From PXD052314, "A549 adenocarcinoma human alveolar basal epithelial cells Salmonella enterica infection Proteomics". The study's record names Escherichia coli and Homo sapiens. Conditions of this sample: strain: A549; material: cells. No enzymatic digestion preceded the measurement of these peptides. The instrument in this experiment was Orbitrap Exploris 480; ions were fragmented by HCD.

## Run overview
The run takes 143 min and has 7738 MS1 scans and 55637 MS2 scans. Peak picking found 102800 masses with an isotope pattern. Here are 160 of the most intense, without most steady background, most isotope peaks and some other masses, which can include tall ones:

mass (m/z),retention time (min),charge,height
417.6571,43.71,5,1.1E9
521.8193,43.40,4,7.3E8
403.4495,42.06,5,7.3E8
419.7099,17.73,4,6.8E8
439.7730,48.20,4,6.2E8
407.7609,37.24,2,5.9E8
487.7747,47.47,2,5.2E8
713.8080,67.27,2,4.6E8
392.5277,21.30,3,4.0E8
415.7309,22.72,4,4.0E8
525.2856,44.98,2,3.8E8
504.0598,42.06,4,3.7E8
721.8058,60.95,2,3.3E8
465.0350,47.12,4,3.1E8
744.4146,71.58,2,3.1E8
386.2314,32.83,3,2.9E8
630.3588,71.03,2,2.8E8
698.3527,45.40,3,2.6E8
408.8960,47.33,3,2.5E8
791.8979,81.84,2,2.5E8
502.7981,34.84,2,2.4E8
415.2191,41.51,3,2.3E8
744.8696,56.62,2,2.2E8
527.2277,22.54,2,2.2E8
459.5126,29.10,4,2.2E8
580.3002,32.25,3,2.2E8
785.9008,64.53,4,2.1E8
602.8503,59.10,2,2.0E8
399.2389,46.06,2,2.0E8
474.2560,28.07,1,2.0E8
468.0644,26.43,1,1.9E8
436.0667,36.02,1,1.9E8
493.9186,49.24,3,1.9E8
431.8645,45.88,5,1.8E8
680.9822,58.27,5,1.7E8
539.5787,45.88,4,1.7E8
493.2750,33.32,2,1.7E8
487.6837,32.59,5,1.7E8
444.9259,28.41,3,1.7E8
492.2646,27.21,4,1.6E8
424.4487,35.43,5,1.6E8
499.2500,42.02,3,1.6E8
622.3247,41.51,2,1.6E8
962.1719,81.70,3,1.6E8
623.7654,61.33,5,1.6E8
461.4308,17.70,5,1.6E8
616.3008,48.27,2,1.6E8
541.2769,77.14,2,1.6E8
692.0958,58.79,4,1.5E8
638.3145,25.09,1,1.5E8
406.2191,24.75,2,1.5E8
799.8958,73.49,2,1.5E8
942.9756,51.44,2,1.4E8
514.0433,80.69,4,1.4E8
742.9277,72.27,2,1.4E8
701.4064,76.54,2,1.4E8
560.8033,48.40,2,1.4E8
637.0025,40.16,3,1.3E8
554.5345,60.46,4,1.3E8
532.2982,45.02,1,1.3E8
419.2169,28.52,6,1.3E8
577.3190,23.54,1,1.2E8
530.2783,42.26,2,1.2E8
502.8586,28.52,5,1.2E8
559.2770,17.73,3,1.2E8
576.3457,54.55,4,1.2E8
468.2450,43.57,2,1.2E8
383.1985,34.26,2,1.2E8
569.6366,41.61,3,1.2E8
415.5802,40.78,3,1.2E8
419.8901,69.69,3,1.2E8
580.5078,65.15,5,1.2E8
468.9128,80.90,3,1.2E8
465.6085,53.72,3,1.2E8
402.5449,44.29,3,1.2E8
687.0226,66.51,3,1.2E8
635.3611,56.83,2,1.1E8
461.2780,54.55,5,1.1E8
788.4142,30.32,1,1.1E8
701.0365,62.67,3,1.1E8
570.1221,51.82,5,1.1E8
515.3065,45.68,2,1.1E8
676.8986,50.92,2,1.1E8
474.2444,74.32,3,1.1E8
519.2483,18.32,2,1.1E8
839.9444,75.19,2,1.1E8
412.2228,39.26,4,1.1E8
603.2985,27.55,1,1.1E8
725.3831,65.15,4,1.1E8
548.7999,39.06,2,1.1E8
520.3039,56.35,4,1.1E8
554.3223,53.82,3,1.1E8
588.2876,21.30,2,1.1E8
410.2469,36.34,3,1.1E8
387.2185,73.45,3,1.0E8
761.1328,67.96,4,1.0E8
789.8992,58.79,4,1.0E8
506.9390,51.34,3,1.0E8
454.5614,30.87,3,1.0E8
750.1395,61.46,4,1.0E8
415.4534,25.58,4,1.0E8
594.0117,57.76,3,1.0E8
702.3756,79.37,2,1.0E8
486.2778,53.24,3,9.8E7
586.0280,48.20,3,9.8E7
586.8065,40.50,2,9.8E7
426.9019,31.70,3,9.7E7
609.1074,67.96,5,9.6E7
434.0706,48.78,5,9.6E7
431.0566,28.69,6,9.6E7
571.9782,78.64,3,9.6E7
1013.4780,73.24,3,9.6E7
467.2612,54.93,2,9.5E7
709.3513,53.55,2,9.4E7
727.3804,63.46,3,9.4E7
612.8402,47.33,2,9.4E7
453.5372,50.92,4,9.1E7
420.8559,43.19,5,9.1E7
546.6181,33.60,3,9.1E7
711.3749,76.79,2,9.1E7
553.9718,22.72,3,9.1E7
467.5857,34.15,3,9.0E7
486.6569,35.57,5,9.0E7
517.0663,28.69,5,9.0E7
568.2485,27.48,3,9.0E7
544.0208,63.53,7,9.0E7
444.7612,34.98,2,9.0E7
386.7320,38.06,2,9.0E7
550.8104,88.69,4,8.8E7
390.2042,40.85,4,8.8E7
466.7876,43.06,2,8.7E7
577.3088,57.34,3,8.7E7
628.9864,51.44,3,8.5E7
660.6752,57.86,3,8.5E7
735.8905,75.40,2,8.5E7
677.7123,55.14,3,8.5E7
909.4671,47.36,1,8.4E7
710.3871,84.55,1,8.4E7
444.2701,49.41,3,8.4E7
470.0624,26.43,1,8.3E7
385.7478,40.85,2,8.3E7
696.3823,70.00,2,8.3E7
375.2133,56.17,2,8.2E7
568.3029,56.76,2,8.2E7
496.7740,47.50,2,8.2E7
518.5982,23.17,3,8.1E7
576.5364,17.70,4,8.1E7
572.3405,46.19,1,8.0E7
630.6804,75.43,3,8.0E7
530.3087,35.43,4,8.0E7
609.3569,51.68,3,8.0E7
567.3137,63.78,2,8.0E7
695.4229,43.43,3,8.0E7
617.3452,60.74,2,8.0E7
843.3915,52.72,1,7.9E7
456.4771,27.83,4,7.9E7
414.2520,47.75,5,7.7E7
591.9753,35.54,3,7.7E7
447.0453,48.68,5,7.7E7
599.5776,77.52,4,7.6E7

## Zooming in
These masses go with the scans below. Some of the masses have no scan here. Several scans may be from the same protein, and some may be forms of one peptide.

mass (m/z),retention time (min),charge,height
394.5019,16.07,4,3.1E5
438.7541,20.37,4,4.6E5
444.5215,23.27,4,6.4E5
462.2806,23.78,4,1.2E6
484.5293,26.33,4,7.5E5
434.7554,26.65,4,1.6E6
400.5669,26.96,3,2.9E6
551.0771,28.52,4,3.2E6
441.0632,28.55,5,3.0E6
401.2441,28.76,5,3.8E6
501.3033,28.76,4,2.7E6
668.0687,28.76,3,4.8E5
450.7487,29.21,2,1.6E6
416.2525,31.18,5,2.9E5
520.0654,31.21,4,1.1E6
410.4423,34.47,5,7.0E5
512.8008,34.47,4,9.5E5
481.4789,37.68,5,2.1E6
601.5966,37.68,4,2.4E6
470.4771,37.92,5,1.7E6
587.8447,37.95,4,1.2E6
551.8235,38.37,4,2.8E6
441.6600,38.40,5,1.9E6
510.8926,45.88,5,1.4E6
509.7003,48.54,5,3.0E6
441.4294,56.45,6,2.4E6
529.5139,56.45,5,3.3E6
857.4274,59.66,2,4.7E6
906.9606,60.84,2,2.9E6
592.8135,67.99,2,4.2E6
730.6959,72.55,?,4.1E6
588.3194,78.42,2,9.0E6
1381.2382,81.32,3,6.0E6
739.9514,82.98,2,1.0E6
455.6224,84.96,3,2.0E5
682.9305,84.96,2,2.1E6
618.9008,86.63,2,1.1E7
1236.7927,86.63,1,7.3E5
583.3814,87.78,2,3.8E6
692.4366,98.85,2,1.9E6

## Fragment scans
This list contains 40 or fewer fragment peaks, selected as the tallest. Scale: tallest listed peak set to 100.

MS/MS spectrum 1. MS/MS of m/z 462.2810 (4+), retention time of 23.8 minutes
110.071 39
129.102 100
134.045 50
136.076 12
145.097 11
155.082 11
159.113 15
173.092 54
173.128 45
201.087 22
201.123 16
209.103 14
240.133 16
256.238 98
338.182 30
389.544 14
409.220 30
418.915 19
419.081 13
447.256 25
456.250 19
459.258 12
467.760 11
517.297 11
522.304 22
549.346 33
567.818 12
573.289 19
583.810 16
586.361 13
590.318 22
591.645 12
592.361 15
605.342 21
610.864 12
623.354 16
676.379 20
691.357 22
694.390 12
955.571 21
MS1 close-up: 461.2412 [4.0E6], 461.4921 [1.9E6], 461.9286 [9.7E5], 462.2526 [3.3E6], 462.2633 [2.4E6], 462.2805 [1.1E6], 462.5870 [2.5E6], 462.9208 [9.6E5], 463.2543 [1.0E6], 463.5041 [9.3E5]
Top hit: AEALIKHKPSVKGRAQL
Confidence: 90%
Also possible: none
From: T-complex protein 1 subunit zeta (CCT6A, P40227)
Marked peaks: 173.092 -> a2 | 110.071 -> Imm-H | 549.346 -> y15+++ | 201.087 -> b2 | 955.571 -> y9 | 592.361 -> y16+++ | 610.864 -> y11++

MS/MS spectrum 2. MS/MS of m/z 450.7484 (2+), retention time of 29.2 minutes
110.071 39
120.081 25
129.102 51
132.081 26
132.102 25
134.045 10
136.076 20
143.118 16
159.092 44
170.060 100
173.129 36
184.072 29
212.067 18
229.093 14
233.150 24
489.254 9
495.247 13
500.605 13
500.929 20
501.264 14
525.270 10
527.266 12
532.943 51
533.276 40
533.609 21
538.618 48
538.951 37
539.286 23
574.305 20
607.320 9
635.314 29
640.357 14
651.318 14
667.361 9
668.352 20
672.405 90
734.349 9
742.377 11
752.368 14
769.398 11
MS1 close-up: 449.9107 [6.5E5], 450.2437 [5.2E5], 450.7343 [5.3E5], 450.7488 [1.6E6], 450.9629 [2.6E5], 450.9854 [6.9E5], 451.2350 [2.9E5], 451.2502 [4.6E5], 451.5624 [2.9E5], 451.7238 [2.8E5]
Top hit: NNPRSVTL
Confidence: 50%
Also possible: other (confidence 50%)
From: T-complex protein 1 subunit zeta (CCT6A, P40227), if the peptide is right
Marked peaks: 672.405 -> y6 | 132.102 -> y1 | 233.150 -> y2 | 668.352 -> b6 | 212.067 -> b2-NH3 | 229.093 -> b2 | 651.318 -> b6-NH3 | 752.368 -> b7-NH3 | 640.357 -> a6 | 769.398 -> b7

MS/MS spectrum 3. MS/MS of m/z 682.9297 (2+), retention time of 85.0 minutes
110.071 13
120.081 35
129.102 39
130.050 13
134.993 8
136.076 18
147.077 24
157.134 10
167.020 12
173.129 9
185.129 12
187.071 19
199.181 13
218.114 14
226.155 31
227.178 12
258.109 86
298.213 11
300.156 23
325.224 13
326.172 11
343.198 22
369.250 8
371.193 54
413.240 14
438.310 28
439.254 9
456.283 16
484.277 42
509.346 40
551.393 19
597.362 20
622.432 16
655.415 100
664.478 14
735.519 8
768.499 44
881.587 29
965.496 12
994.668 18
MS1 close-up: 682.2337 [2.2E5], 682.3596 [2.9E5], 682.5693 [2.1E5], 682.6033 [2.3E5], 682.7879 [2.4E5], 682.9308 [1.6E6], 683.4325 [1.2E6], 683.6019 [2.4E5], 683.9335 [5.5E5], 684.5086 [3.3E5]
Top hit: ADALLIIPKVLAQ
Confidence: 99%
Also possible: none
From: T-complex protein 1 subunit zeta (CCT6A, P40227) (or a close relative)
Marked peaks: 655.415 -> y6 | 258.109 -> b3 | 371.193 -> b4 | 768.499 -> y7 | 484.277 -> b5 | 509.346 -> int(PKVLA) | 226.155 -> int(PK) | 881.587 -> y8 | 438.310 -> int(IPKV) | 147.077 -> y1 | 300.156 -> int(DAL) | 343.198 -> a4 | 597.362 -> b6 | 187.071 -> b2 | 994.668 -> y9 | 456.283 -> a5 | 413.240 -> y4-NH3 | 218.114 -> y2 | 325.224 -> int(PKV) | 199.181 -> int(LL-CO) | 130.050 -> y1-NH3 | 227.178 -> int(LL) | 185.129 -> int(AL) | 298.213 -> int(ALL) | 157.134 -> int(AL-CO)

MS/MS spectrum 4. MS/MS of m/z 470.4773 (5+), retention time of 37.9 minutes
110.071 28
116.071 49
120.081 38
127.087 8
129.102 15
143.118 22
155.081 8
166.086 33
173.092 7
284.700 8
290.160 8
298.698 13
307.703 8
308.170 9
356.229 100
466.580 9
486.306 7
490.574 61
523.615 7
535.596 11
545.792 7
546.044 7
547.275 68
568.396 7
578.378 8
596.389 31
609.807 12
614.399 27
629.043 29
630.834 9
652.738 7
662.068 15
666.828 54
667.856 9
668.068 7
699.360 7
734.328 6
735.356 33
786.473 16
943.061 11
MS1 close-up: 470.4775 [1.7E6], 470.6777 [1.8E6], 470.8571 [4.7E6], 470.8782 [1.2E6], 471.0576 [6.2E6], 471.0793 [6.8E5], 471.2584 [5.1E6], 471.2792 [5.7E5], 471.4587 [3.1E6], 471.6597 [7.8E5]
Top hit: AEALIKHKPSVKGRAQLGVQAF
Confidence: 60%
Also possible: other (confidence 40%)
From: T-complex protein 1 subunit zeta (CCT6A, P40227), if the peptide is right
Marked peaks: 120.081 -> Imm-F | 166.086 -> y1 | 629.043 -> b18+++ | 110.071 -> Imm-H | 662.068 -> b19+++ | 943.061 -> b18++ | 173.092 -> a2

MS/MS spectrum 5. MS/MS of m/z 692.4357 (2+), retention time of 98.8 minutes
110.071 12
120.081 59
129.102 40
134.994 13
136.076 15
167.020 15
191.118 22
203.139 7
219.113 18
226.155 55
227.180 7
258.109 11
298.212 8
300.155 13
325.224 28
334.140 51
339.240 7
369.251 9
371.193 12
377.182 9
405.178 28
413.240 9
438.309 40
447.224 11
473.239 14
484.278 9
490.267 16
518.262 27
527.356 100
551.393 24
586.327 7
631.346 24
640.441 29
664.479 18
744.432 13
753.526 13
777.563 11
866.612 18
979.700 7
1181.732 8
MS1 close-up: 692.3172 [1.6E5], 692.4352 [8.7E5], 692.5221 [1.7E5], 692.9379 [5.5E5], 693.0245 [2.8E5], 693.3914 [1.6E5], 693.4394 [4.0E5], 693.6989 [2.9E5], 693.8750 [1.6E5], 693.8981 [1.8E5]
Top hit: FADALLIIPKVLA
Confidence: 99%
Also possible: none
From: T-complex protein 1 subunit zeta (CCT6A, P40227) (or a close relative)
Marked peaks: 527.356 -> y5 | 120.081 -> Imm-F | 226.155 -> int(PK) | 334.140 -> b3 | 438.309 -> int(IPKV) | 640.441 -> y6 | 325.224 -> int(PKV) | 405.178 -> b4 | 518.262 -> b5 | 631.346 -> b6 | 191.118 -> a2 | 219.113 -> b2 | 866.612 -> y8 | 490.267 -> a5 | 753.526 -> y7 | 300.155 -> int(DAL) | 744.432 -> b7 | 371.193 -> int(ADAL) | 258.109 -> int(ADA) | 413.240 -> int(DALL) | 377.182 -> a4 | 298.212 -> int(ALL) | 1181.732 -> b11 | 339.240 -> int(IPK) | 203.139 -> y2 | 979.700 -> y9

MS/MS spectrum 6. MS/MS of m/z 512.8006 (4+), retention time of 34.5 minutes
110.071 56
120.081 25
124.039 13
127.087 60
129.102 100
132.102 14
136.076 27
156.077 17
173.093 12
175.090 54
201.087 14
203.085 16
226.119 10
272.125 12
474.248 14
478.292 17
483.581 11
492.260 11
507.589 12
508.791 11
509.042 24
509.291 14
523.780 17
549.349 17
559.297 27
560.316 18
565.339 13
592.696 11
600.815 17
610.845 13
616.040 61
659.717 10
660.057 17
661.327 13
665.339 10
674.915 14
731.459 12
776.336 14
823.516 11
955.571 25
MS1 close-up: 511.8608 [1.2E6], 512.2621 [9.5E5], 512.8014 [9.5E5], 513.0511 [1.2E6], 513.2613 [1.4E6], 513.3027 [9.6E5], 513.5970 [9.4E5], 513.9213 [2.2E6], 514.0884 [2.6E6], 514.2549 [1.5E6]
Relative to scan 1, the neutral mass is about 202.08 Da heavier. Recurring here: scan 1's y9 and y15+++. Shifted by that mass, divided by the ion's charge: that scan's y16+++ to 659.717 (y18+++ here).
Top hit: AMAEALIKHKPSVKGRAQL
Confidence: 90%
Also possible: none
From: T-complex protein 1 subunit zeta (CCT6A, P40227)
Marked peaks: 616.040 -> y17+++ | 110.071 -> Imm-H | 175.090 -> a2 | 955.571 -> y9 | 549.349 -> y15+++ | 478.292 -> y9++ | 660.057 -> y18+++ isotope | 203.085 -> b2 | 674.915 -> y12++ | 132.102 -> y1 | 731.459 -> y13++ | 272.125 -> int(AEA) | 823.516 -> y15++ | 659.717 -> y18+++

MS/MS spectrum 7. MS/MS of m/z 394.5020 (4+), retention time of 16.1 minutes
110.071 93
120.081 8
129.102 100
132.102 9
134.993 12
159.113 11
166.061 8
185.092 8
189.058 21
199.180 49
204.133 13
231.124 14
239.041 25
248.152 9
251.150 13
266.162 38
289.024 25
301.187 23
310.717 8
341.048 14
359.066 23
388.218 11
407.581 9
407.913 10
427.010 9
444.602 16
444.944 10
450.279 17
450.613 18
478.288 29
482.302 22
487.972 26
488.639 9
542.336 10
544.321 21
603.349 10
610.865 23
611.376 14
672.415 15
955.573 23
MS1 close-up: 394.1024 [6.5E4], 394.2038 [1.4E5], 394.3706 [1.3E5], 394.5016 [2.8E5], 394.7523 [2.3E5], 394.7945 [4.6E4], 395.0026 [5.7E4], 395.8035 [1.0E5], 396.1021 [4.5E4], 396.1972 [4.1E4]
Relative to scan 6, this peptide measures about 473.19 Da lighter. Shared peaks include scan 6's y1, y9 and y9++.
Top hit: LIKHKPSVKGRAQL
Confidence: 99%
Also possible: none
From: T-complex protein 1 subunit zeta (CCT6A, P40227)
Marked peaks: 110.071 -> Imm-H | 199.180 -> a2 | 266.162 -> int(KH) | 478.288 -> y9++ | 487.972 -> y13+++ | 610.865 -> y11++ | 955.573 -> y9 | 544.321 -> y5 | 450.613 -> y12+++ isotope | 450.279 -> y12+++ | 672.415 -> y6 | 542.336 -> y10++ | 407.913 -> y11+++ isotope | 132.102 -> y1 | 407.581 -> y11+++ | 310.717 -> b5++ | 185.092 -> int(PS)

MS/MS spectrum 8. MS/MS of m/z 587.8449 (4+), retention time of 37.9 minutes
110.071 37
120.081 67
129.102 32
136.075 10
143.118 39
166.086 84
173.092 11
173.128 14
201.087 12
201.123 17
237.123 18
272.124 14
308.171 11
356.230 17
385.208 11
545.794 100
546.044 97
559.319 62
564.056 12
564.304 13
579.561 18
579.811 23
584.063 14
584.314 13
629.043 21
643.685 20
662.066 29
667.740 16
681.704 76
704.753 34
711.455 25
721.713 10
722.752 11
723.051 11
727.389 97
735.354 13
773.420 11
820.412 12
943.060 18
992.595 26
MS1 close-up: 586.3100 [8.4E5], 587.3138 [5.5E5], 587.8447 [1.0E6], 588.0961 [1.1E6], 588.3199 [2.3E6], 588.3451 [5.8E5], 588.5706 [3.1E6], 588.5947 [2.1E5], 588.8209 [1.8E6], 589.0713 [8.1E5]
Top hit: AEALIKHKPSVKGRAQLGVQAF
Confidence: 90%
Also possible: none
From: T-complex protein 1 subunit zeta (CCT6A, P40227)
Marked peaks: 166.086 -> y1 | 120.081 -> Imm-F | 110.071 -> Imm-H | 704.753 -> b20+++ | 662.066 -> b19+++ | 992.595 -> b19++ | 629.043 -> b18+++ | 943.060 -> b18++ | 237.123 -> y2 | 272.124 -> b3 | 201.087 -> b2 | 173.092 -> a2 | 385.208 -> b4

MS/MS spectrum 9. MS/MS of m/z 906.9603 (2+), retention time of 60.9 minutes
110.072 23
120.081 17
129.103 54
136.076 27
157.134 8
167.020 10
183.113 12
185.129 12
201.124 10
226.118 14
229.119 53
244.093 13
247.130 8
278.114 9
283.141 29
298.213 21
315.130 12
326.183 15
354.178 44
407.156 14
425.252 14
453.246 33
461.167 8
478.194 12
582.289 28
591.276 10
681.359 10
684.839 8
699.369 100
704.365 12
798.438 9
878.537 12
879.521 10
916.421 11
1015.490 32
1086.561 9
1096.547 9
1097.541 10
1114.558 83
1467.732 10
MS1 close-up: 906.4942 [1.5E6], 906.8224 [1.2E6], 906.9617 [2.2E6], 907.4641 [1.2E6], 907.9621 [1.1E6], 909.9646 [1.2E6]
Top hit: VKNAIDDGCVVPGAGAVEV
Confidence: 90%
Also possible: none
From: T-complex protein 1 subunit zeta (CCT6A, P40227)
Marked peaks: 699.369 -> y8 | 1114.558 -> b11 | 229.119 -> y2-H2O | 354.178 -> int(PGAGA) | 453.246 -> int(PGAGAV) | 1015.490 -> b10 | 283.141 -> int(PGAG) | 226.118 -> int(PGA) | 185.129 -> int(AI) | 916.421 -> b9 | 1097.541 -> b11-NH3 | 1467.732 -> b16 | 681.359 -> y8-H2O | 798.438 -> y9 | 1086.561 -> a11 | 1096.547 -> b11-H2O | 247.130 -> y2 | 157.134 -> int(AI-CO)

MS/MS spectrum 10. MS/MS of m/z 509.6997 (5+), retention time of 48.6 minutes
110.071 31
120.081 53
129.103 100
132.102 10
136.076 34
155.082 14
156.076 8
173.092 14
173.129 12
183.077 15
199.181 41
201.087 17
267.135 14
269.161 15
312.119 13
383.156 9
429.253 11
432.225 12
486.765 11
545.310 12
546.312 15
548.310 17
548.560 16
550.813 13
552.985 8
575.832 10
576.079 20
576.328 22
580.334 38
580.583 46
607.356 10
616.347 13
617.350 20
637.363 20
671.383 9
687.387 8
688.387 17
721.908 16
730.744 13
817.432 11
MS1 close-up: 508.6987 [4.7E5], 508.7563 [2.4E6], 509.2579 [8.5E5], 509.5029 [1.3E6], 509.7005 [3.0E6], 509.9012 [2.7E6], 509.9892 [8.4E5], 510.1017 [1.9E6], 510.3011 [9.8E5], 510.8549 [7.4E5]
Top hit: LIKGPNKHTLTQIKDAVRDGLRA
Confidence: 90%
Also possible: none
From: T-complex protein 1 subunit zeta (CCT6A, P40227)
Marked peaks: 199.181 -> a2 | 110.071 -> Imm-H | 721.908 -> y13++ | 550.813 -> y10++ | 730.744 -> y20+++ | 486.765 -> y9++ | 429.253 -> y8++ | 607.356 -> y11++ | 671.383 -> y12++ | 687.387 -> y6 | 552.985 -> y15+++

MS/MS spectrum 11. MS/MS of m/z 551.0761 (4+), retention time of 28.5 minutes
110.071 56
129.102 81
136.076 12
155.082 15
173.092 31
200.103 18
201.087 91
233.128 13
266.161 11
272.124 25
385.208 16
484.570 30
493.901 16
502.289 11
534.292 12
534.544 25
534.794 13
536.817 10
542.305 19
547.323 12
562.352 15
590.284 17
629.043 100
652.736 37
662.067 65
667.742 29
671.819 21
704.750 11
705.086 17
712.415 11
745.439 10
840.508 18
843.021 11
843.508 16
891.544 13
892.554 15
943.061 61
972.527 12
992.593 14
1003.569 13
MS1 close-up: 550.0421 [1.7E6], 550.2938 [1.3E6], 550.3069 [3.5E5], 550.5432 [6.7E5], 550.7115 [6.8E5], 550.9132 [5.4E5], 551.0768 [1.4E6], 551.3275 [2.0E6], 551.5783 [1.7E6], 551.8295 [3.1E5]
Relative to scan 8, this peptide measures about 147.08 Da lighter. The peaks in common include scan 8's b2, b3, b4, b18++, b18+++, b19++, b19+++ and b20+++.
Top hit: AEALIKHKPSVKGRAQLGVQA
Confidence: 90%
Also possible: none
From: T-complex protein 1 subunit zeta (CCT6A, P40227)
Marked peaks: 629.043 -> b18+++ | 201.087 -> b2 | 662.067 -> b19+++ | 943.061 -> b18++ | 110.071 -> Imm-H | 173.092 -> a2 | 667.742 -> y19+++ | 272.124 -> b3 | 200.103 -> y2-H2O | 705.086 -> b20+++ isotope | 843.508 -> y16-H2O++ | 385.208 -> b4 | 892.554 -> b8 isotope | 992.593 -> b19++ | 891.544 -> b8 | 266.161 -> int(KH) | 704.750 -> b20+++ | 745.439 -> b7-H2O

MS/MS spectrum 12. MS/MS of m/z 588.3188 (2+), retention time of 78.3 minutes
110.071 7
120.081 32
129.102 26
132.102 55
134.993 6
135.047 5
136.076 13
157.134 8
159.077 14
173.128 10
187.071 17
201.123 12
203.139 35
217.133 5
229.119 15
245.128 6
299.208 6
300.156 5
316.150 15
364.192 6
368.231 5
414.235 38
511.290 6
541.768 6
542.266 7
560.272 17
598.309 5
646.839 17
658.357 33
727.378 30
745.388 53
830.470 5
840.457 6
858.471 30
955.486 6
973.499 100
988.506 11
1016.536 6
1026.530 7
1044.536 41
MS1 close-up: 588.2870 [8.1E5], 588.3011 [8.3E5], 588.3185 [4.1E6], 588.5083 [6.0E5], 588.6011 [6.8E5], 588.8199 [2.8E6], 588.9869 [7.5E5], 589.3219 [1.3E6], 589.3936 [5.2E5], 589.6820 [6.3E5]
Top hit: KGIDPFSLDAL
Confidence: 99%
Also possible: none
From: T-complex protein 1 subunit zeta (CCT6A, P40227)
Marked peaks: 973.499 -> b9 | 132.102 -> y1 | 745.388 -> b7 | 1044.536 -> b10 | 414.235 -> b4 | 203.139 -> y2 | 658.357 -> b6 | 120.081 -> Imm-F | 727.378 -> b7-H2O | 858.471 -> b8 | 560.272 -> int(PFSLD) | 187.071 -> int(DA) | 229.119 -> int(ID) | 316.150 -> int(SLD) | 159.077 -> int(DA-CO) | 201.123 -> int(SL) | 173.128 -> int(SL-CO) | 1026.530 -> b10-H2O | 840.457 -> b8-H2O | 1016.536 -> a10 | 511.290 -> b5 | 245.128 -> int(PF) | 955.486 -> b9-H2O | 299.208 -> b3 | 364.192 -> b7-H2O++ | 300.156 -> y3-H2O | 217.133 -> int(PF-CO)

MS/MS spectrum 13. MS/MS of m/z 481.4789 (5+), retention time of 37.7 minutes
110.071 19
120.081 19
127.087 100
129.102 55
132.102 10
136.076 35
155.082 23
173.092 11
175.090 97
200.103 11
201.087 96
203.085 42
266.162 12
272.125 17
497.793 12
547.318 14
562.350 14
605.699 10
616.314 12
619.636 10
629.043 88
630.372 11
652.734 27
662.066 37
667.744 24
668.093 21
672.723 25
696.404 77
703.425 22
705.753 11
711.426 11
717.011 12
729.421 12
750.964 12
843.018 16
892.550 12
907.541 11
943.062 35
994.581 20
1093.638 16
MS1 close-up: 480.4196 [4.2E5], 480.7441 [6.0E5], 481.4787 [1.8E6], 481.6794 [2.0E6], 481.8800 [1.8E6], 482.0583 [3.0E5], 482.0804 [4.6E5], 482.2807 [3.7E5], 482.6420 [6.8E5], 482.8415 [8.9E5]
Compared with scan 11, this peptide measures about 202.08 Da heavier. Recurring here: scan 11's y19+++. Shifted by that mass, divided by the ion's charge: scan 11's b8 to 1093.638 (b10 here), b18+++ to 696.404 (b20+++ here), b19+++ to 729.421 (b21+++ here).
Top hit: AMAEALIKHKPSVKGRAQLGVQA
Confidence: 60%
Also possible: other (confidence 40%)
From: T-complex protein 1 subunit zeta (CCT6A, P40227), if the peptide is right
Marked peaks: 175.090 -> a2 | 201.087 -> y2-NH3 | 696.404 -> b20+++ | 203.085 -> b2 | 667.744 -> y19+++ | 110.071 -> Imm-H | 272.125 -> int(AEA) | 1093.638 -> b10 | 547.318 -> b10++ | 729.421 -> b21+++ | 711.426 -> y14-NH3++ | 200.103 -> y2-H2O

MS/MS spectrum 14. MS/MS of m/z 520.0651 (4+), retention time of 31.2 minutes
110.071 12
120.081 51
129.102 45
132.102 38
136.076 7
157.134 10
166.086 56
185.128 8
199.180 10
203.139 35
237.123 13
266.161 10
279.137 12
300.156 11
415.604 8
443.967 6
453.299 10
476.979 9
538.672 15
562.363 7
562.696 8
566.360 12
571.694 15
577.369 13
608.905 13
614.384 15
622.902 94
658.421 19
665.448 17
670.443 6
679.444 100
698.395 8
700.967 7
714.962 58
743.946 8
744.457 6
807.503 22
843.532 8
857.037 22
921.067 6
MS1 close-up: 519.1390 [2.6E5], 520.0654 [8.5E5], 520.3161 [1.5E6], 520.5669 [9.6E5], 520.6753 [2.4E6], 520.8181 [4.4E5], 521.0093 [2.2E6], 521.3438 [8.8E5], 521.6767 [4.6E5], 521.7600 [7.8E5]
Compared with scan 8, the neutral mass is about 271.12 Da lighter. Shared peaks include scan 8's y1 and y2. Moved by the same mass, divided by the ion's charge: that scan's b18++ to 807.503 (b15++ here), b18+++ to 538.672 (b15+++ here), b19++ to 857.037 (b16++ here), b19+++ to 571.694 (b16+++ here), b20+++ to 614.384 (b17+++ here).
Top hit: LIKHKPSVKGRAQLGVQAF
Confidence: 90%
Also possible: none
From: T-complex protein 1 subunit zeta (CCT6A, P40227)
Marked peaks: 622.902 -> b11++ | 166.086 -> y1 | 120.081 -> Imm-F | 807.503 -> b15++ | 857.037 -> b16++ | 658.421 -> b12++ | 571.694 -> b16+++ | 538.672 -> b15+++ | 614.384 -> b17+++ | 237.123 -> y2 | 110.071 -> Imm-H | 199.180 -> a2 | 266.161 -> int(KH) | 415.604 -> b11+++ | 921.067 -> b17++

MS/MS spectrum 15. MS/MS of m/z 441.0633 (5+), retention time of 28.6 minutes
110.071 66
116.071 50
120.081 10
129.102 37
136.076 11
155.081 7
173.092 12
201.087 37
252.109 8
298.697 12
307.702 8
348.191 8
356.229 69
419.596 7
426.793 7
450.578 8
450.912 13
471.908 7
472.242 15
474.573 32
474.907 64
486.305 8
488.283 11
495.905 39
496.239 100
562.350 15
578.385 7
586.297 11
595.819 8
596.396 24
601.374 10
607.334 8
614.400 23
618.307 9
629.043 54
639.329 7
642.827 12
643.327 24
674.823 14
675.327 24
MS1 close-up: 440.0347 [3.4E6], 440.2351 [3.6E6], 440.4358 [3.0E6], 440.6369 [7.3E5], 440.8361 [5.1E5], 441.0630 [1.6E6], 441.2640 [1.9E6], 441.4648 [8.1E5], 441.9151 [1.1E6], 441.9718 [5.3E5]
Top hit: AEALIKHKPSVKGRAQLGVQA
Confidence: 60%
Also possible: other (confidence 40%)
From: T-complex protein 1 subunit zeta (CCT6A, P40227), if the peptide is right
Marked peaks: 110.071 -> Imm-H | 629.043 -> b18+++ | 201.087 -> b2 | 173.092 -> a2

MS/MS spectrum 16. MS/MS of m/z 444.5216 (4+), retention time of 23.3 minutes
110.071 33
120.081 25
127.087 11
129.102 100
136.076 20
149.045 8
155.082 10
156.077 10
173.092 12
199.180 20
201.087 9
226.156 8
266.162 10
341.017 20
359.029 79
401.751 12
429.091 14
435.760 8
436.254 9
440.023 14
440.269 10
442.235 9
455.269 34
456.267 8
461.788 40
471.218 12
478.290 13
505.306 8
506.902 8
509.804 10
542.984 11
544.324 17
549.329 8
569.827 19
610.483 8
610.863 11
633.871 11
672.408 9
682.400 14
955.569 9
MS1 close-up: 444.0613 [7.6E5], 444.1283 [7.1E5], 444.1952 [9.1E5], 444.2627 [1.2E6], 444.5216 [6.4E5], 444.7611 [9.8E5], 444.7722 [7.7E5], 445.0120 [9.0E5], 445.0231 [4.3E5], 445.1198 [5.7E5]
Against scan 7, the neutral mass is about 200.08 Da heavier. The peaks in common include scan 7's y5, y6, y9, y9++ and y11++.
Top hit: EALIKHKPSVKGRAQL
Confidence: 90%
Also possible: none
From: T-complex protein 1 subunit zeta (CCT6A, P40227)
Marked peaks: 110.071 -> Imm-H | 544.324 -> y5 | 440.023 -> precursor-H2O++++ | 478.290 -> y9++ | 401.751 -> b7-H2O++ | 173.092 -> a2 | 610.863 -> y11++ | 440.269 -> precursor-NH3++++ | 672.408 -> y6 | 955.569 -> y9 | 201.087 -> b2

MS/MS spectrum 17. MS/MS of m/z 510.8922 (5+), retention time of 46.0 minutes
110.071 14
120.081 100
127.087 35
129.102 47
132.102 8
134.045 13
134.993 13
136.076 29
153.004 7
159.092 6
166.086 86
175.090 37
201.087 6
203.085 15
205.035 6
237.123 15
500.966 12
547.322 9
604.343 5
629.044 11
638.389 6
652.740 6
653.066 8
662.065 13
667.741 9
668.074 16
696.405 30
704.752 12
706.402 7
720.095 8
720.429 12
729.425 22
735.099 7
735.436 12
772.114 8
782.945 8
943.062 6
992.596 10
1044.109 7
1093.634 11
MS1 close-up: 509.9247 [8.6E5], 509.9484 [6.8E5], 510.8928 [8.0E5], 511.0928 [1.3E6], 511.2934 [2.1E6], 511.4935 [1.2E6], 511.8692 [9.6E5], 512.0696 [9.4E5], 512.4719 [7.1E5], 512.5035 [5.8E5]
Against scan 8, the neutral mass is about 202.07 Da heavier. Recurring here: scan 8's y1 and y2. Shifted by that mass, divided by the ion's charge: scan 8's b18++ to 1044.109 (b20++ here), b18+++ to 696.405 (b20+++ here), b20+++ to 772.114 (b22+++ here).
Top hit: AMAEALIKHKPSVKGRAQLGVQAF
Confidence: 60%
Also possible: other (confidence 40%)
From: T-complex protein 1 subunit zeta (CCT6A, P40227), if the peptide is right
Marked peaks: 120.081 -> Imm-F | 166.086 -> y1 | 175.090 -> a2 | 696.405 -> b20+++ | 729.425 -> y14++ | 203.085 -> b2 | 237.123 -> y2 | 110.071 -> Imm-H | 1093.634 -> b10 | 547.322 -> b10++ | 772.114 -> b22+++ | 1044.109 -> b20++ | 201.087 -> int(AE)

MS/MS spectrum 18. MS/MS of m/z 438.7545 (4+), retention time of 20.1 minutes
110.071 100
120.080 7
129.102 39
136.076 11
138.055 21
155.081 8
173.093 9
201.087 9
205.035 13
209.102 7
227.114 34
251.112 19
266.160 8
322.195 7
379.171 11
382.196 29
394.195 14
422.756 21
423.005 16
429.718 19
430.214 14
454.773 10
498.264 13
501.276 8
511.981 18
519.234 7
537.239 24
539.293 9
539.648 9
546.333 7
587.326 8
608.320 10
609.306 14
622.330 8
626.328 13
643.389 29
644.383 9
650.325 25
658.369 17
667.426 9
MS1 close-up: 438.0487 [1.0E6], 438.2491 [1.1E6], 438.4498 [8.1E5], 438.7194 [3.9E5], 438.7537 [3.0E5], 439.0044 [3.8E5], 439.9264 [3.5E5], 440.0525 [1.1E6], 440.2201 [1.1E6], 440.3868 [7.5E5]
Top hit: AM(+15.99)AEALIKHKPSVKGR
Confidence: 90%
Also possible: none
From: T-complex protein 1 subunit zeta (CCT6A, P40227)
Marked peaks: 110.071 -> Imm-H | 643.389 -> y6 | 422.756 -> precursor-CH4SO++++ | 511.981 -> y14+++ | 423.005 -> precursor-CH4SO++++ isotope | 454.773 -> y8++ | 667.426 -> y12++ | 155.081 -> b2-CH4SO | 322.195 -> y6++ | 546.333 -> y5

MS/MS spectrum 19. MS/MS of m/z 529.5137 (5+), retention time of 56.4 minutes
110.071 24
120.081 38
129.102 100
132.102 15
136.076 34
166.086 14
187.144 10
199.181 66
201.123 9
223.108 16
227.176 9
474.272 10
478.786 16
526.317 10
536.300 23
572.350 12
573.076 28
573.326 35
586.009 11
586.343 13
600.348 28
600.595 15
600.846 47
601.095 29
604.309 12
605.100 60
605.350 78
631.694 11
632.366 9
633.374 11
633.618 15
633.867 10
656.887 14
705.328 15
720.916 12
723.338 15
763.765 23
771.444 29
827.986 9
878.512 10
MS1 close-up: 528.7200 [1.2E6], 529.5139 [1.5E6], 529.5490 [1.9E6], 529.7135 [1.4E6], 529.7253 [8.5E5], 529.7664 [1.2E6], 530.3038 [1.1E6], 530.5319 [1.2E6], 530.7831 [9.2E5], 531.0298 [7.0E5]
Compared with scan 10, the neutral mass is about 99.07 Da heavier. Moved by the same mass, divided by the ion's charge: scan 10's y8++ to 478.786 (y9++ here), y9++ to 536.300 (y10++ here), y10++ to 600.348 (y11++ here), y11++ to 656.887 (y12++ here), y12++ to 720.916 (y13++ here).
Top hit: LIKGPNKHTLTQIKDAVRDGLRAV
Confidence: 90%
Also possible: none
From: T-complex protein 1 subunit zeta (CCT6A, P40227)
Marked peaks: 199.181 -> a2 | 771.444 -> y14++ | 600.348 -> y11++ | 110.071 -> Imm-H | 763.765 -> y21+++ | 536.300 -> y10++ | 478.786 -> y9++ | 656.887 -> y12++ | 586.343 -> y16+++ isotope | 720.916 -> y13++ | 631.694 -> y17+++ | 586.009 -> y16+++ | 878.512 -> y16++ | 827.986 -> y15++ | 227.176 -> b2

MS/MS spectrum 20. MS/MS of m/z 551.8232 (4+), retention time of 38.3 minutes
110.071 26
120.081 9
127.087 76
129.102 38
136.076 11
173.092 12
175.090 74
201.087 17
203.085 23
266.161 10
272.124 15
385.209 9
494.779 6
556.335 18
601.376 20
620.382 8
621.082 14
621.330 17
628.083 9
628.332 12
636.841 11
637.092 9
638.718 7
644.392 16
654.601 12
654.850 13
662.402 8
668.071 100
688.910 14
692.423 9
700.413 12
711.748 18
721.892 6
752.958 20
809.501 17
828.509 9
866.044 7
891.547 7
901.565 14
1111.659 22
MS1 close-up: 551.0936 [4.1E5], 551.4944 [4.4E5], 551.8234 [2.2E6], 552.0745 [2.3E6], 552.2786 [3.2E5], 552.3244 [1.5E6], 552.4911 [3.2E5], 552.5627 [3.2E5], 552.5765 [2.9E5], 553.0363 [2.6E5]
Compared with scan 6, this peptide measures about 156.09 Da heavier. The peaks in common include that scan's b2. Shifted by that mass, divided by the ion's charge: scan 6's y9 to 1111.659 (y11 here), y9++ to 556.335 (y11++ here), y12++ to 752.958 (y14++ here), y13++ to 809.501 (y15++ here), y15++ to 901.565 (y17++ here).
Top hit: AMAEALIKHKPSVKGRAQLGV
Confidence: 99%
Also possible: none
From: T-complex protein 1 subunit zeta (CCT6A, P40227)
Marked peaks: 668.071 -> y19+++ | 175.090 -> a2 | 110.071 -> Imm-H | 203.085 -> b2 | 1111.659 -> y11 | 601.376 -> y17+++ | 752.958 -> y14++ | 556.335 -> y11++ | 711.748 -> y20+++ | 809.501 -> y15++ | 201.087 -> int(AE) | 644.392 -> y18+++ | 272.124 -> int(AEA) | 901.565 -> y17++ | 688.910 -> y13++ | 700.413 -> y7 | 173.092 -> int(AE-CO) | 266.161 -> int(KH) | 828.509 -> y8 | 385.209 -> int(AEAL) | 620.382 -> y12++ | 866.044 -> y16++

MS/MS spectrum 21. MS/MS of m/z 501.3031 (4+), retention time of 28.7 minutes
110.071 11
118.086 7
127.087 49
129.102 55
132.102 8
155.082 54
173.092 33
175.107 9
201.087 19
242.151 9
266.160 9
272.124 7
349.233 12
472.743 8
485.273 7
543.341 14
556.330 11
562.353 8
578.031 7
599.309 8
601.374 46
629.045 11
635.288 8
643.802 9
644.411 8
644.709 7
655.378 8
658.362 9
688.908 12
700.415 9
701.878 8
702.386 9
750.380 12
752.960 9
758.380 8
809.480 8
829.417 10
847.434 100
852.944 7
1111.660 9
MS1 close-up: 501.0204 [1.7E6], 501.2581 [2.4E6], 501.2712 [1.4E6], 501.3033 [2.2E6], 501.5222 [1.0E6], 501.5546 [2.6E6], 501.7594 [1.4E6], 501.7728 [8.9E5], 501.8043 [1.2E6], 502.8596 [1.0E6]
Relative to scan 1, the neutral mass is about 156.09 Da heavier. Shared peaks include that scan's b2. Shifted by that mass, divided by the ion's charge: that scan's y9 to 1111.660 (y11 here), y11++ to 688.908 (y13++ here), y15+++ to 601.374 (y17+++ here).
Top hit: AEALIKHKPSVKGRAQLGV
Confidence: 90%
Also possible: none
From: T-complex protein 1 subunit zeta (CCT6A, P40227)
Marked peaks: 601.374 -> y17+++ | 173.092 -> a2 | 201.087 -> b2 | 688.908 -> y13++ | 629.045 -> b18+++ | 556.330 -> y11++ | 110.071 -> Imm-H | 752.960 -> y14++ | 175.107 -> y2 | 1111.660 -> y11 | 700.415 -> y7 | 272.124 -> b3 | 118.086 -> y1

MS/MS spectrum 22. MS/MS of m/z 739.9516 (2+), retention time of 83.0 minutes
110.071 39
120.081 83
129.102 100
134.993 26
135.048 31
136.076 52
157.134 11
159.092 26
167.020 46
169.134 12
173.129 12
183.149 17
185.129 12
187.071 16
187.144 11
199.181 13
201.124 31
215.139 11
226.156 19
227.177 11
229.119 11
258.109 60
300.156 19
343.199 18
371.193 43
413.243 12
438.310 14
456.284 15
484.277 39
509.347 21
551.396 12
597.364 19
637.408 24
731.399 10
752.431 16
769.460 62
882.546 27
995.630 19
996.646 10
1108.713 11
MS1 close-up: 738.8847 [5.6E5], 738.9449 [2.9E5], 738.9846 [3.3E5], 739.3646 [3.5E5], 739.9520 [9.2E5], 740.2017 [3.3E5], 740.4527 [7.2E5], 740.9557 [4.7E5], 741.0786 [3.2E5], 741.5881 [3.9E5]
Against scan 3, this peptide measures about 114.04 Da heavier. The peaks in common include that scan's b2, b3, b4, b5 and b6. Moved by the same mass: scan 3's y6 to 769.460 (y7 here), y7 to 882.546 (y8 here), y8 to 995.630 (y9 here), y9 to 1108.713 (y10 here).
Top hit: ADALLIIPKVLAQN
Confidence: 90%
Also possible: none
From: T-complex protein 1 subunit zeta (CCT6A, P40227) (or a close relative)
Marked peaks: 769.460 -> y7 | 258.109 -> b3 | 371.193 -> b4 | 484.277 -> b5 | 882.546 -> y8 | 637.408 -> int(PKVLAQ) | 509.347 -> int(PKVLA) | 300.156 -> int(DAL) | 995.630 -> y9 | 597.364 -> b6 | 343.199 -> a4 | 187.071 -> b2 | 752.431 -> y7-NH3 | 456.284 -> a5 | 438.310 -> int(IPKV) | 413.243 -> int(DALL) | 1108.713 -> y10

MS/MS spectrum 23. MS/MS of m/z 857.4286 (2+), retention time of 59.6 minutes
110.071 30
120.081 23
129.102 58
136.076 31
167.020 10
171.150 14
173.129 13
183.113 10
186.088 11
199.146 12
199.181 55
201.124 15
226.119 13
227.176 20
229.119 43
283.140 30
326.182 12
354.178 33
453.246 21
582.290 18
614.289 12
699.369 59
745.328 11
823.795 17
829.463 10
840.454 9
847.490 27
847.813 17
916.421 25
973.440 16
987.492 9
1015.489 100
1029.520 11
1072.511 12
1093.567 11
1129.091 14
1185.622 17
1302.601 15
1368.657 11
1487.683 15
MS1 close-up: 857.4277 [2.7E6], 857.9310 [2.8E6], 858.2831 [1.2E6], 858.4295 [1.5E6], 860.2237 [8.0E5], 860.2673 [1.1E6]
Relative to scan 9, the neutral mass is about 99.06 Da lighter. The peaks in common include that scan's y8. Shifted by that mass: scan 9's b10 to 916.421 (b9 here), b11 to 1015.489 (b10 here), b16 to 1368.657 (b15 here).
Top hit: KNAIDDGCVVPGAGAVEV
Confidence: 60%
Also possible: other (confidence 40%)
From: T-complex protein 1 subunit zeta (CCT6A, P40227), if the peptide is right
Marked peaks: 1015.489 -> b10 | 699.369 -> y8 | 229.119 -> y2-H2O | 354.178 -> int(PGAGA) | 283.140 -> int(PGAG) | 916.421 -> b9 | 453.246 -> int(PGAGAV) | 226.119 -> b2-NH3 | 186.088 -> int(GAG) | 1368.657 -> b15 | 987.492 -> a10

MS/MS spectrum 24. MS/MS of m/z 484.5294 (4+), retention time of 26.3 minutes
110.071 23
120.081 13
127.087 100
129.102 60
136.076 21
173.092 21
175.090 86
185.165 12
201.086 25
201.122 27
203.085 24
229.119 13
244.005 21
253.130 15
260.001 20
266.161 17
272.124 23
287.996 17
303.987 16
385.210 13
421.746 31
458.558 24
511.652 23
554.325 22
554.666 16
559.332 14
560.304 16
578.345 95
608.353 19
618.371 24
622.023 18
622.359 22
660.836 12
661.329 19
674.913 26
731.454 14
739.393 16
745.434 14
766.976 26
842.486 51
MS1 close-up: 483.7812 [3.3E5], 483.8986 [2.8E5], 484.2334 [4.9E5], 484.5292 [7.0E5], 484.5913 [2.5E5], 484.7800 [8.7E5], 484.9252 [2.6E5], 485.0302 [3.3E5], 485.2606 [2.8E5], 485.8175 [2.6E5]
Compared with scan 6, this peptide measures about 113.08 Da lighter. The peaks in common include that scan's b2. Shifted by that mass, divided by the ion's charge: scan 6's y9 to 842.486 (y8 here), y9++ to 421.746 (y8++ here), y12++ to 618.371 (y11++ here), y13++ to 674.913 (y12++ here), y15++ to 766.976 (y14++ here).
Top hit: AMAEALIKHKPSVKGRAQ
Confidence: 99%
Also possible: none
From: T-complex protein 1 subunit zeta (CCT6A, P40227)
Marked peaks: 578.345 -> y16+++ | 175.090 -> a2 | 842.486 -> y8 | 421.746 -> y8++ | 674.913 -> y12++ | 766.976 -> y14++ | 201.086 -> y2-NH3 | 618.371 -> y11++ | 203.085 -> b2 | 511.652 -> y14+++ | 272.124 -> int(AEA) | 110.071 -> Imm-H | 622.359 -> y17+++ isotope | 554.325 -> y10++ | 622.023 -> y17+++ | 266.161 -> int(KH) | 554.666 -> y15+++ | 731.454 -> y13++ | 745.434 -> y7 | 559.332 -> y5 | 385.210 -> int(AEAL)

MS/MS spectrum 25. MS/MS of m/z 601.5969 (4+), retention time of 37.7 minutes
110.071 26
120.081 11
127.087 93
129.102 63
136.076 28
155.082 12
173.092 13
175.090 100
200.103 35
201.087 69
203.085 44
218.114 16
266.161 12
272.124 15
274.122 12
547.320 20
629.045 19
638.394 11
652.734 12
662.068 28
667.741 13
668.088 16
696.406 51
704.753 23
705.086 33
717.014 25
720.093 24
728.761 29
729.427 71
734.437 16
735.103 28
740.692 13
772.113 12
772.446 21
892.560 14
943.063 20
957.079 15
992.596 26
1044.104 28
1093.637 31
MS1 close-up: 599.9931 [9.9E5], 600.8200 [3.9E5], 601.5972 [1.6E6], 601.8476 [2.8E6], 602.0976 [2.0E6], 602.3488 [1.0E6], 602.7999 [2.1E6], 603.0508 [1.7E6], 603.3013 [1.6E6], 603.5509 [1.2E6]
Relative to scan 20, the neutral mass is about 199.09 Da heavier. Shared peaks include that scan's b2. Shifted by that mass, divided by the ion's charge: that scan's y17+++ to 667.741 (y19+++ here), y19+++ to 734.437 (y21+++ here).
Top hit: AMAEALIKHKPSVKGRAQLGVQA
Confidence: 90%
Also possible: none
From: T-complex protein 1 subunit zeta (CCT6A, P40227)
Marked peaks: 175.090 -> a2 | 729.427 -> b21+++ | 201.087 -> y2-NH3 | 696.406 -> b20+++ | 203.085 -> b2 | 200.103 -> y2-H2O | 1093.637 -> b10 | 1044.104 -> b20++ | 110.071 -> Imm-H | 992.596 -> y19-NH3++ | 772.446 -> b15-H2O++ | 547.320 -> b10++ | 734.437 -> y21+++ | 218.114 -> y2 | 957.079 -> y18-NH3++ | 272.124 -> int(AEA) | 667.741 -> y19+++ | 266.161 -> int(KH) | 772.113 -> b22+++ | 274.122 -> b3

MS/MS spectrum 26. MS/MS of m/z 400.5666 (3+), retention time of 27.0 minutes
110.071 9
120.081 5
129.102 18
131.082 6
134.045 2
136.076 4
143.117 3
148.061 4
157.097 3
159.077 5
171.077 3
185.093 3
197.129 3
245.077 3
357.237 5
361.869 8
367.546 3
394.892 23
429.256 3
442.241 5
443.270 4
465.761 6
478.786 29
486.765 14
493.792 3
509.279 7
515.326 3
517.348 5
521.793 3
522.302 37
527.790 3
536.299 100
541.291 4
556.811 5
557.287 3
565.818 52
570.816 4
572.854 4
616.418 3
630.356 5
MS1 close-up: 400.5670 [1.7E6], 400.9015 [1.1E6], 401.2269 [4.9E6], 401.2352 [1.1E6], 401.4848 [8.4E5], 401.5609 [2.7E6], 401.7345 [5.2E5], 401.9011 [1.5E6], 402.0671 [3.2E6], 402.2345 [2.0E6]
Top hit: KDAVRDGLRAV
Confidence: 99%
Also possible: none
From: T-complex protein 1 subunit zeta (CCT6A, P40227)
Marked peaks: 536.299 -> y10++ | 478.786 -> y9++ | 394.892 -> precursor-NH3+++ | 442.241 -> int(DAVR) | 630.356 -> y6 | 443.270 -> y8++ | 515.326 -> y5 | 527.790 -> y10-NH3++

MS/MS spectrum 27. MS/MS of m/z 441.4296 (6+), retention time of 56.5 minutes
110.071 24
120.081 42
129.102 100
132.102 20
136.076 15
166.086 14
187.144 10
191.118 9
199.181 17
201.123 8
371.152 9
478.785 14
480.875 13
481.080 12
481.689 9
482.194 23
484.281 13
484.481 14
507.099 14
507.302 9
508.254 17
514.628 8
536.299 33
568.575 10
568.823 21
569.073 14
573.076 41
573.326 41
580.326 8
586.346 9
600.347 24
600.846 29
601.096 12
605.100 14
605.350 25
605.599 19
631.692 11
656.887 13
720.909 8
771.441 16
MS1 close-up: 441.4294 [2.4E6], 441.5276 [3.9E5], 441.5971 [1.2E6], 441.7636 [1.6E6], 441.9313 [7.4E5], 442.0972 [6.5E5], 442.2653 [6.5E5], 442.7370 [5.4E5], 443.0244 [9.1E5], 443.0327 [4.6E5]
Same neutral mass as scan 19, in a different charge state and at about the same time. The peaks in common include scan 19's y9++, y10++, y11++, y12++, y14++ and y17+++.
Top hit: LIKGPNKHTLTQIKDAVRDGLRAV
Confidence: 90%
Also possible: none
From: T-complex protein 1 subunit zeta (CCT6A, P40227)
Marked peaks: 536.299 -> y10++ | 600.846 -> y11++ isotope | 110.071 -> Imm-H | 600.347 -> y11++ | 199.181 -> a2 | 771.441 -> y14++ | 478.785 -> y9++ | 656.887 -> y12++ | 631.692 -> y17+++ | 514.628 -> y14+++

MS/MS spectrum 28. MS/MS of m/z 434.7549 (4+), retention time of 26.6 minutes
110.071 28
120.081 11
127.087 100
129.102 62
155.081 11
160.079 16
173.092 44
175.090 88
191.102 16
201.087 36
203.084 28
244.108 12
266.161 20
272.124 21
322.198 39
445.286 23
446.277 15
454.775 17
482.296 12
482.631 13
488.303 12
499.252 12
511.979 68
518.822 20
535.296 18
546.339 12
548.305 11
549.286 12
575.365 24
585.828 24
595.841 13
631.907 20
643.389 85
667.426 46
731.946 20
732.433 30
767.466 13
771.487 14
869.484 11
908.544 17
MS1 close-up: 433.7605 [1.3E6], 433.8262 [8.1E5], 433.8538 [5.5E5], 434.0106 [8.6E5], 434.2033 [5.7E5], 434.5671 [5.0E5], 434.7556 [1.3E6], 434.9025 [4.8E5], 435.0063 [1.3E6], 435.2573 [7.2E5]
Against scan 18, the neutral mass is about 16.00 Da lighter. Shared peaks include that scan's y5, y6, y6++, y8++, y12++ and y14+++.
Top hit: AMAEALIKHKPSVKGR
Confidence: 99%
Also possible: none
From: T-complex protein 1 subunit zeta (CCT6A, P40227)
Marked peaks: 175.090 -> a2 | 643.389 -> y6 | 511.979 -> y14+++ | 667.426 -> y12++ | 173.092 -> int(AE-CO) | 322.198 -> y6++ | 201.087 -> int(AE) | 203.084 -> b2 | 110.071 -> Imm-H | 575.365 -> y10++ | 445.286 -> y12+++ | 272.124 -> int(AEA) | 518.822 -> y9++ | 731.946 -> y13++ | 266.161 -> int(KH) | 631.907 -> y11++ | 454.775 -> y8++ | 908.544 -> y8 | 771.487 -> y7 | 767.466 -> y14++ | 595.841 -> b11++ | 488.303 -> y13+++ | 546.339 -> y5

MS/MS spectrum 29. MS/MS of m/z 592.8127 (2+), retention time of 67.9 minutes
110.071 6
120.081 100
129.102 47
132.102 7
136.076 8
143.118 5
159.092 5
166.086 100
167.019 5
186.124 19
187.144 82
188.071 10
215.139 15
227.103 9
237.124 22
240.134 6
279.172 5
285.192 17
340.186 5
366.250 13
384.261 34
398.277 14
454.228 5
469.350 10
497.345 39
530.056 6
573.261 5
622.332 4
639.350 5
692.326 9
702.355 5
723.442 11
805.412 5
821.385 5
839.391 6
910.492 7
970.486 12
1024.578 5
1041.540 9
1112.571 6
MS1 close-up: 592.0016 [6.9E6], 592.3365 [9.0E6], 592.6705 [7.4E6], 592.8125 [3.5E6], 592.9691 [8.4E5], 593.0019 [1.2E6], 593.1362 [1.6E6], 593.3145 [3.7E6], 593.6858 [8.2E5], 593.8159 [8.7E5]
Top hit: TLGEEKFTFI
Confidence: 90%
Also possible: none
From: T-complex protein 1 subunit zeta (CCT6A, P40227) (or a close relative)
Marked peaks: 120.081 -> Imm-F | 187.144 -> a2 | 215.139 -> b2 | 970.486 -> y8 | 132.102 -> y1 | 279.172 -> y2 | 805.412 -> b7
Looks chimeric with: VGKVIPELNGKLTGMAF, 3+, precursor 592.00. Ions: 166.086 -> y1 | 237.124 -> y2 | 285.192 -> b3 | 384.261 -> b4 | 497.345 -> b5 | 723.442 -> b7

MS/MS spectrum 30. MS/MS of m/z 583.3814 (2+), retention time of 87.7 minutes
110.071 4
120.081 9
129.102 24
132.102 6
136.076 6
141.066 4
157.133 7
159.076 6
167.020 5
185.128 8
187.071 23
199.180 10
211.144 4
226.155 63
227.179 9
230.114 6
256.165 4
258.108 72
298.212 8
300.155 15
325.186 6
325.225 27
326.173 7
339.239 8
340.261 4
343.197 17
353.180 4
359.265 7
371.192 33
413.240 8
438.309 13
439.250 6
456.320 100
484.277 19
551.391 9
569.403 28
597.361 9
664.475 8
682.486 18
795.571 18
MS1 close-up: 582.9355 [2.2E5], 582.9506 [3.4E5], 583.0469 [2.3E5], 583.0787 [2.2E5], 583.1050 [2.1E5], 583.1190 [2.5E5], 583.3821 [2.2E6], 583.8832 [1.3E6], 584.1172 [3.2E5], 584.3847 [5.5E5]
Relative to scan 3, this peptide measures about 199.10 Da lighter. Recurring here: that scan's b2, b3, b4, b5 and b6. Moved by the same mass: scan 3's y6 to 456.320 (y4 here), y7 to 569.403 (y5 here), y8 to 682.486 (y6 here), y9 to 795.571 (y7 here).
Top hit: ADALLIIPKVL
Confidence: 99%
Also possible: none
From: T-complex protein 1 subunit zeta (CCT6A, P40227) (or a close relative)
Marked peaks: 456.320 -> y4 | 258.108 -> b3 | 226.155 -> int(PK) | 371.192 -> b4 | 569.403 -> y5 | 325.225 -> int(PKV) | 187.071 -> b2 | 484.277 -> b5 | 795.571 -> y7 | 682.486 -> y6 | 343.197 -> a4 | 300.155 -> int(DAL) | 438.309 -> y4-H2O | 597.361 -> b6 | 185.128 -> int(AL) | 413.240 -> int(DALL) | 298.212 -> int(ALL) | 339.239 -> int(IPK) | 359.265 -> y3 | 157.133 -> int(AL-CO) | 230.114 -> a3 | 132.102 -> y1 | 159.076 -> a2 | 353.180 -> b4-H2O | 340.261 -> int(LLI) | 211.144 -> int(IP)

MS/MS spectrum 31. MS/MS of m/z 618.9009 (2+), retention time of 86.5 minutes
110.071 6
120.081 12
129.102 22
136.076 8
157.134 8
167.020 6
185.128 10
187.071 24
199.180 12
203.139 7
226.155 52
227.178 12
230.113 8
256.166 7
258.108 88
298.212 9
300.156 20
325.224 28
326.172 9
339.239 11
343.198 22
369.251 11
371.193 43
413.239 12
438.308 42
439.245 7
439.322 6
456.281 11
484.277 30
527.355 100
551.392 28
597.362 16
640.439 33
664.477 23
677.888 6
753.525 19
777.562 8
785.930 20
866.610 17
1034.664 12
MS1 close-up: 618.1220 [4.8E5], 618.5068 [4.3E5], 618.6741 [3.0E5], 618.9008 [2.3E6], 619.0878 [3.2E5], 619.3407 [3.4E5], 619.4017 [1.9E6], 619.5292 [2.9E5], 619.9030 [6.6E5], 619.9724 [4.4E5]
Against scan 30, the neutral mass is about 71.04 Da heavier. Shared peaks include that scan's b2, b3, b4, b5 and b6. Shifted by that mass: scan 30's y1 to 203.139 (y2 here), y4 to 527.355 (y5 here), y5 to 640.439 (y6 here), y6 to 753.525 (y7 here), y7 to 866.610 (y8 here).
Top hit: ADALLIIPKVLA
Confidence: 99%
Also possible: none
From: T-complex protein 1 subunit zeta (CCT6A, P40227) (or a close relative)
Marked peaks: 527.355 -> y5 | 258.108 -> b3 | 226.155 -> int(PK) | 371.193 -> b4 | 438.308 -> int(IPKV) | 640.439 -> y6 | 484.277 -> b5 | 325.224 -> int(PKV) | 187.071 -> b2 | 343.198 -> a4 | 300.156 -> int(DAL) | 753.525 -> y7 | 866.610 -> y8 | 597.362 -> b6 | 199.180 -> int(LL-CO) | 1034.664 -> b10 | 227.178 -> int(LL) | 413.239 -> int(DALL) | 456.281 -> a5 | 339.239 -> int(IPK) | 185.128 -> y2-H2O | 298.212 -> int(ALL) | 230.113 -> a3 | 203.139 -> y2

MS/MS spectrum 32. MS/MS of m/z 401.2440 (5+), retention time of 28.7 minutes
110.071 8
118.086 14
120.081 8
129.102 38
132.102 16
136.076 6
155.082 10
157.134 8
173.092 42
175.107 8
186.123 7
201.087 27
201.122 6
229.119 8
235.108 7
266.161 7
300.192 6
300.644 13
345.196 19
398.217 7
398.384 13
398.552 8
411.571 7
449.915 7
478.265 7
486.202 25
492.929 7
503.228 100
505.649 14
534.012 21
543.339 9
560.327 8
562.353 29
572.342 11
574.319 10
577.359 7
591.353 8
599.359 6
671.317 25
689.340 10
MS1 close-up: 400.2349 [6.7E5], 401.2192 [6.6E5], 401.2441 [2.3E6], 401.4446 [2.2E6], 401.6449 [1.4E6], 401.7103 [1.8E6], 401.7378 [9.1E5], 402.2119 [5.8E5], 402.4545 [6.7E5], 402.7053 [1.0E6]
Same neutral mass as scan 21, in a different charge state and at about the same time. Shared peaks include that scan's b2, y1 and y2.
Top hit: AEALIKHKPSVKGRAQLGV
Confidence: 60%
Also possible: other (confidence 40%)
From: T-complex protein 1 subunit zeta (CCT6A, P40227), if the peptide is right
Marked peaks: 173.092 -> a2 | 201.087 -> b2 | 118.086 -> y1 | 572.342 -> b16+++ | 175.107 -> y2 | 110.071 -> Imm-H

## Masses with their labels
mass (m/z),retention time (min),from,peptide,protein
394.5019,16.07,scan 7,LIKHKPSVKGRAQL,CCT6A
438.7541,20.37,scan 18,AM(+15.99)AEALIKHKPSVKGR,CCT6A
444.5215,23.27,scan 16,EALIKHKPSVKGRAQL,CCT6A
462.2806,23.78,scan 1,AEALIKHKPSVKGRAQL,CCT6A
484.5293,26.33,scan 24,AMAEALIKHKPSVKGRAQ,CCT6A
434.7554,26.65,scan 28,AMAEALIKHKPSVKGR,CCT6A
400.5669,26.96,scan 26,KDAVRDGLRAV,CCT6A
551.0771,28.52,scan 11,AEALIKHKPSVKGRAQLGVQA,CCT6A
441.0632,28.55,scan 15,AEALIKHKPSVKGRAQLGVQA (uncertain),"CCT6A, if the peptide is right"
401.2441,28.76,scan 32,AEALIKHKPSVKGRAQLGV (uncertain),"CCT6A, if the peptide is right"
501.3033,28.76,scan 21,AEALIKHKPSVKGRAQLGV,CCT6A
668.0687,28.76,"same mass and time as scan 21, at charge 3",AEALIKHKPSVKGRAQLGV,CCT6A
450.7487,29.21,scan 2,NNPRSVTL (uncertain),"CCT6A, if the peptide is right"
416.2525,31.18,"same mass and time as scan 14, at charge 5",LIKHKPSVKGRAQLGVQAF,CCT6A
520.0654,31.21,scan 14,LIKHKPSVKGRAQLGVQAF,CCT6A
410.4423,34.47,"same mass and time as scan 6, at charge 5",AMAEALIKHKPSVKGRAQL,CCT6A
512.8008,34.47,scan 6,AMAEALIKHKPSVKGRAQL,CCT6A
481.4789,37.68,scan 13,AMAEALIKHKPSVKGRAQLGVQA (uncertain),"CCT6A, if the peptide is right"
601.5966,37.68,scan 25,AMAEALIKHKPSVKGRAQLGVQA,CCT6A
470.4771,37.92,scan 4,AEALIKHKPSVKGRAQLGVQAF (uncertain),"CCT6A, if the peptide is right"
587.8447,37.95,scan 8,AEALIKHKPSVKGRAQLGVQAF,CCT6A
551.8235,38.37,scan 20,AMAEALIKHKPSVKGRAQLGV,CCT6A
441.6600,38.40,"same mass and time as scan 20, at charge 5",AMAEALIKHKPSVKGRAQLGV,CCT6A
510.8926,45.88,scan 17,AMAEALIKHKPSVKGRAQLGVQAF (uncertain),"CCT6A, if the peptide is right"
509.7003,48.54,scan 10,LIKGPNKHTLTQIKDAVRDGLRA,CCT6A
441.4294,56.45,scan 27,LIKGPNKHTLTQIKDAVRDGLRAV,CCT6A
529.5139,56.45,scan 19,LIKGPNKHTLTQIKDAVRDGLRAV,CCT6A
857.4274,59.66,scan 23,KNAIDDGCVVPGAGAVEV (uncertain),"CCT6A, if the peptide is right"
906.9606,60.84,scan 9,VKNAIDDGCVVPGAGAVEV,CCT6A
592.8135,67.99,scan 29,TLGEEKFTFI,CCT6A (or a close relative)
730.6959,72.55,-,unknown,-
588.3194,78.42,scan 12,KGIDPFSLDAL,CCT6A
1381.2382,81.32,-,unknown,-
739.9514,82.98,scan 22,ADALLIIPKVLAQN,CCT6A (or a close relative)
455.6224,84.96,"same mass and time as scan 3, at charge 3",ADALLIIPKVLAQ,CCT6A (or a close relative)
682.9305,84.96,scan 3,ADALLIIPKVLAQ,CCT6A (or a close relative)
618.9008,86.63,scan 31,ADALLIIPKVLA,CCT6A (or a close relative)
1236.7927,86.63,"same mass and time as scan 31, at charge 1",ADALLIIPKVLA,CCT6A (or a close relative)
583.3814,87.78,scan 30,ADALLIIPKVL,CCT6A (or a close relative)
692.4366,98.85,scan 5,FADALLIIPKVLA,CCT6A (or a close relative)

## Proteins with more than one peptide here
- Scans 1, 3, 5, 6, 7, 8, 9, 10, 11, 12, 14, 16, 18, 19, 20, 21, 22, 24, 25, 26, 27, 28, 29, 30 and 31: 23 peptides of T-complex protein 1 subunit zeta (CCT6A, P40227). These scans cover residues 295-305, 354-363 and 375-454 of its 531 residues. 6 of the peptides could also come from a close relative. Scans 2, 4, 13, 15, 17, 23 and 32 may belong here too.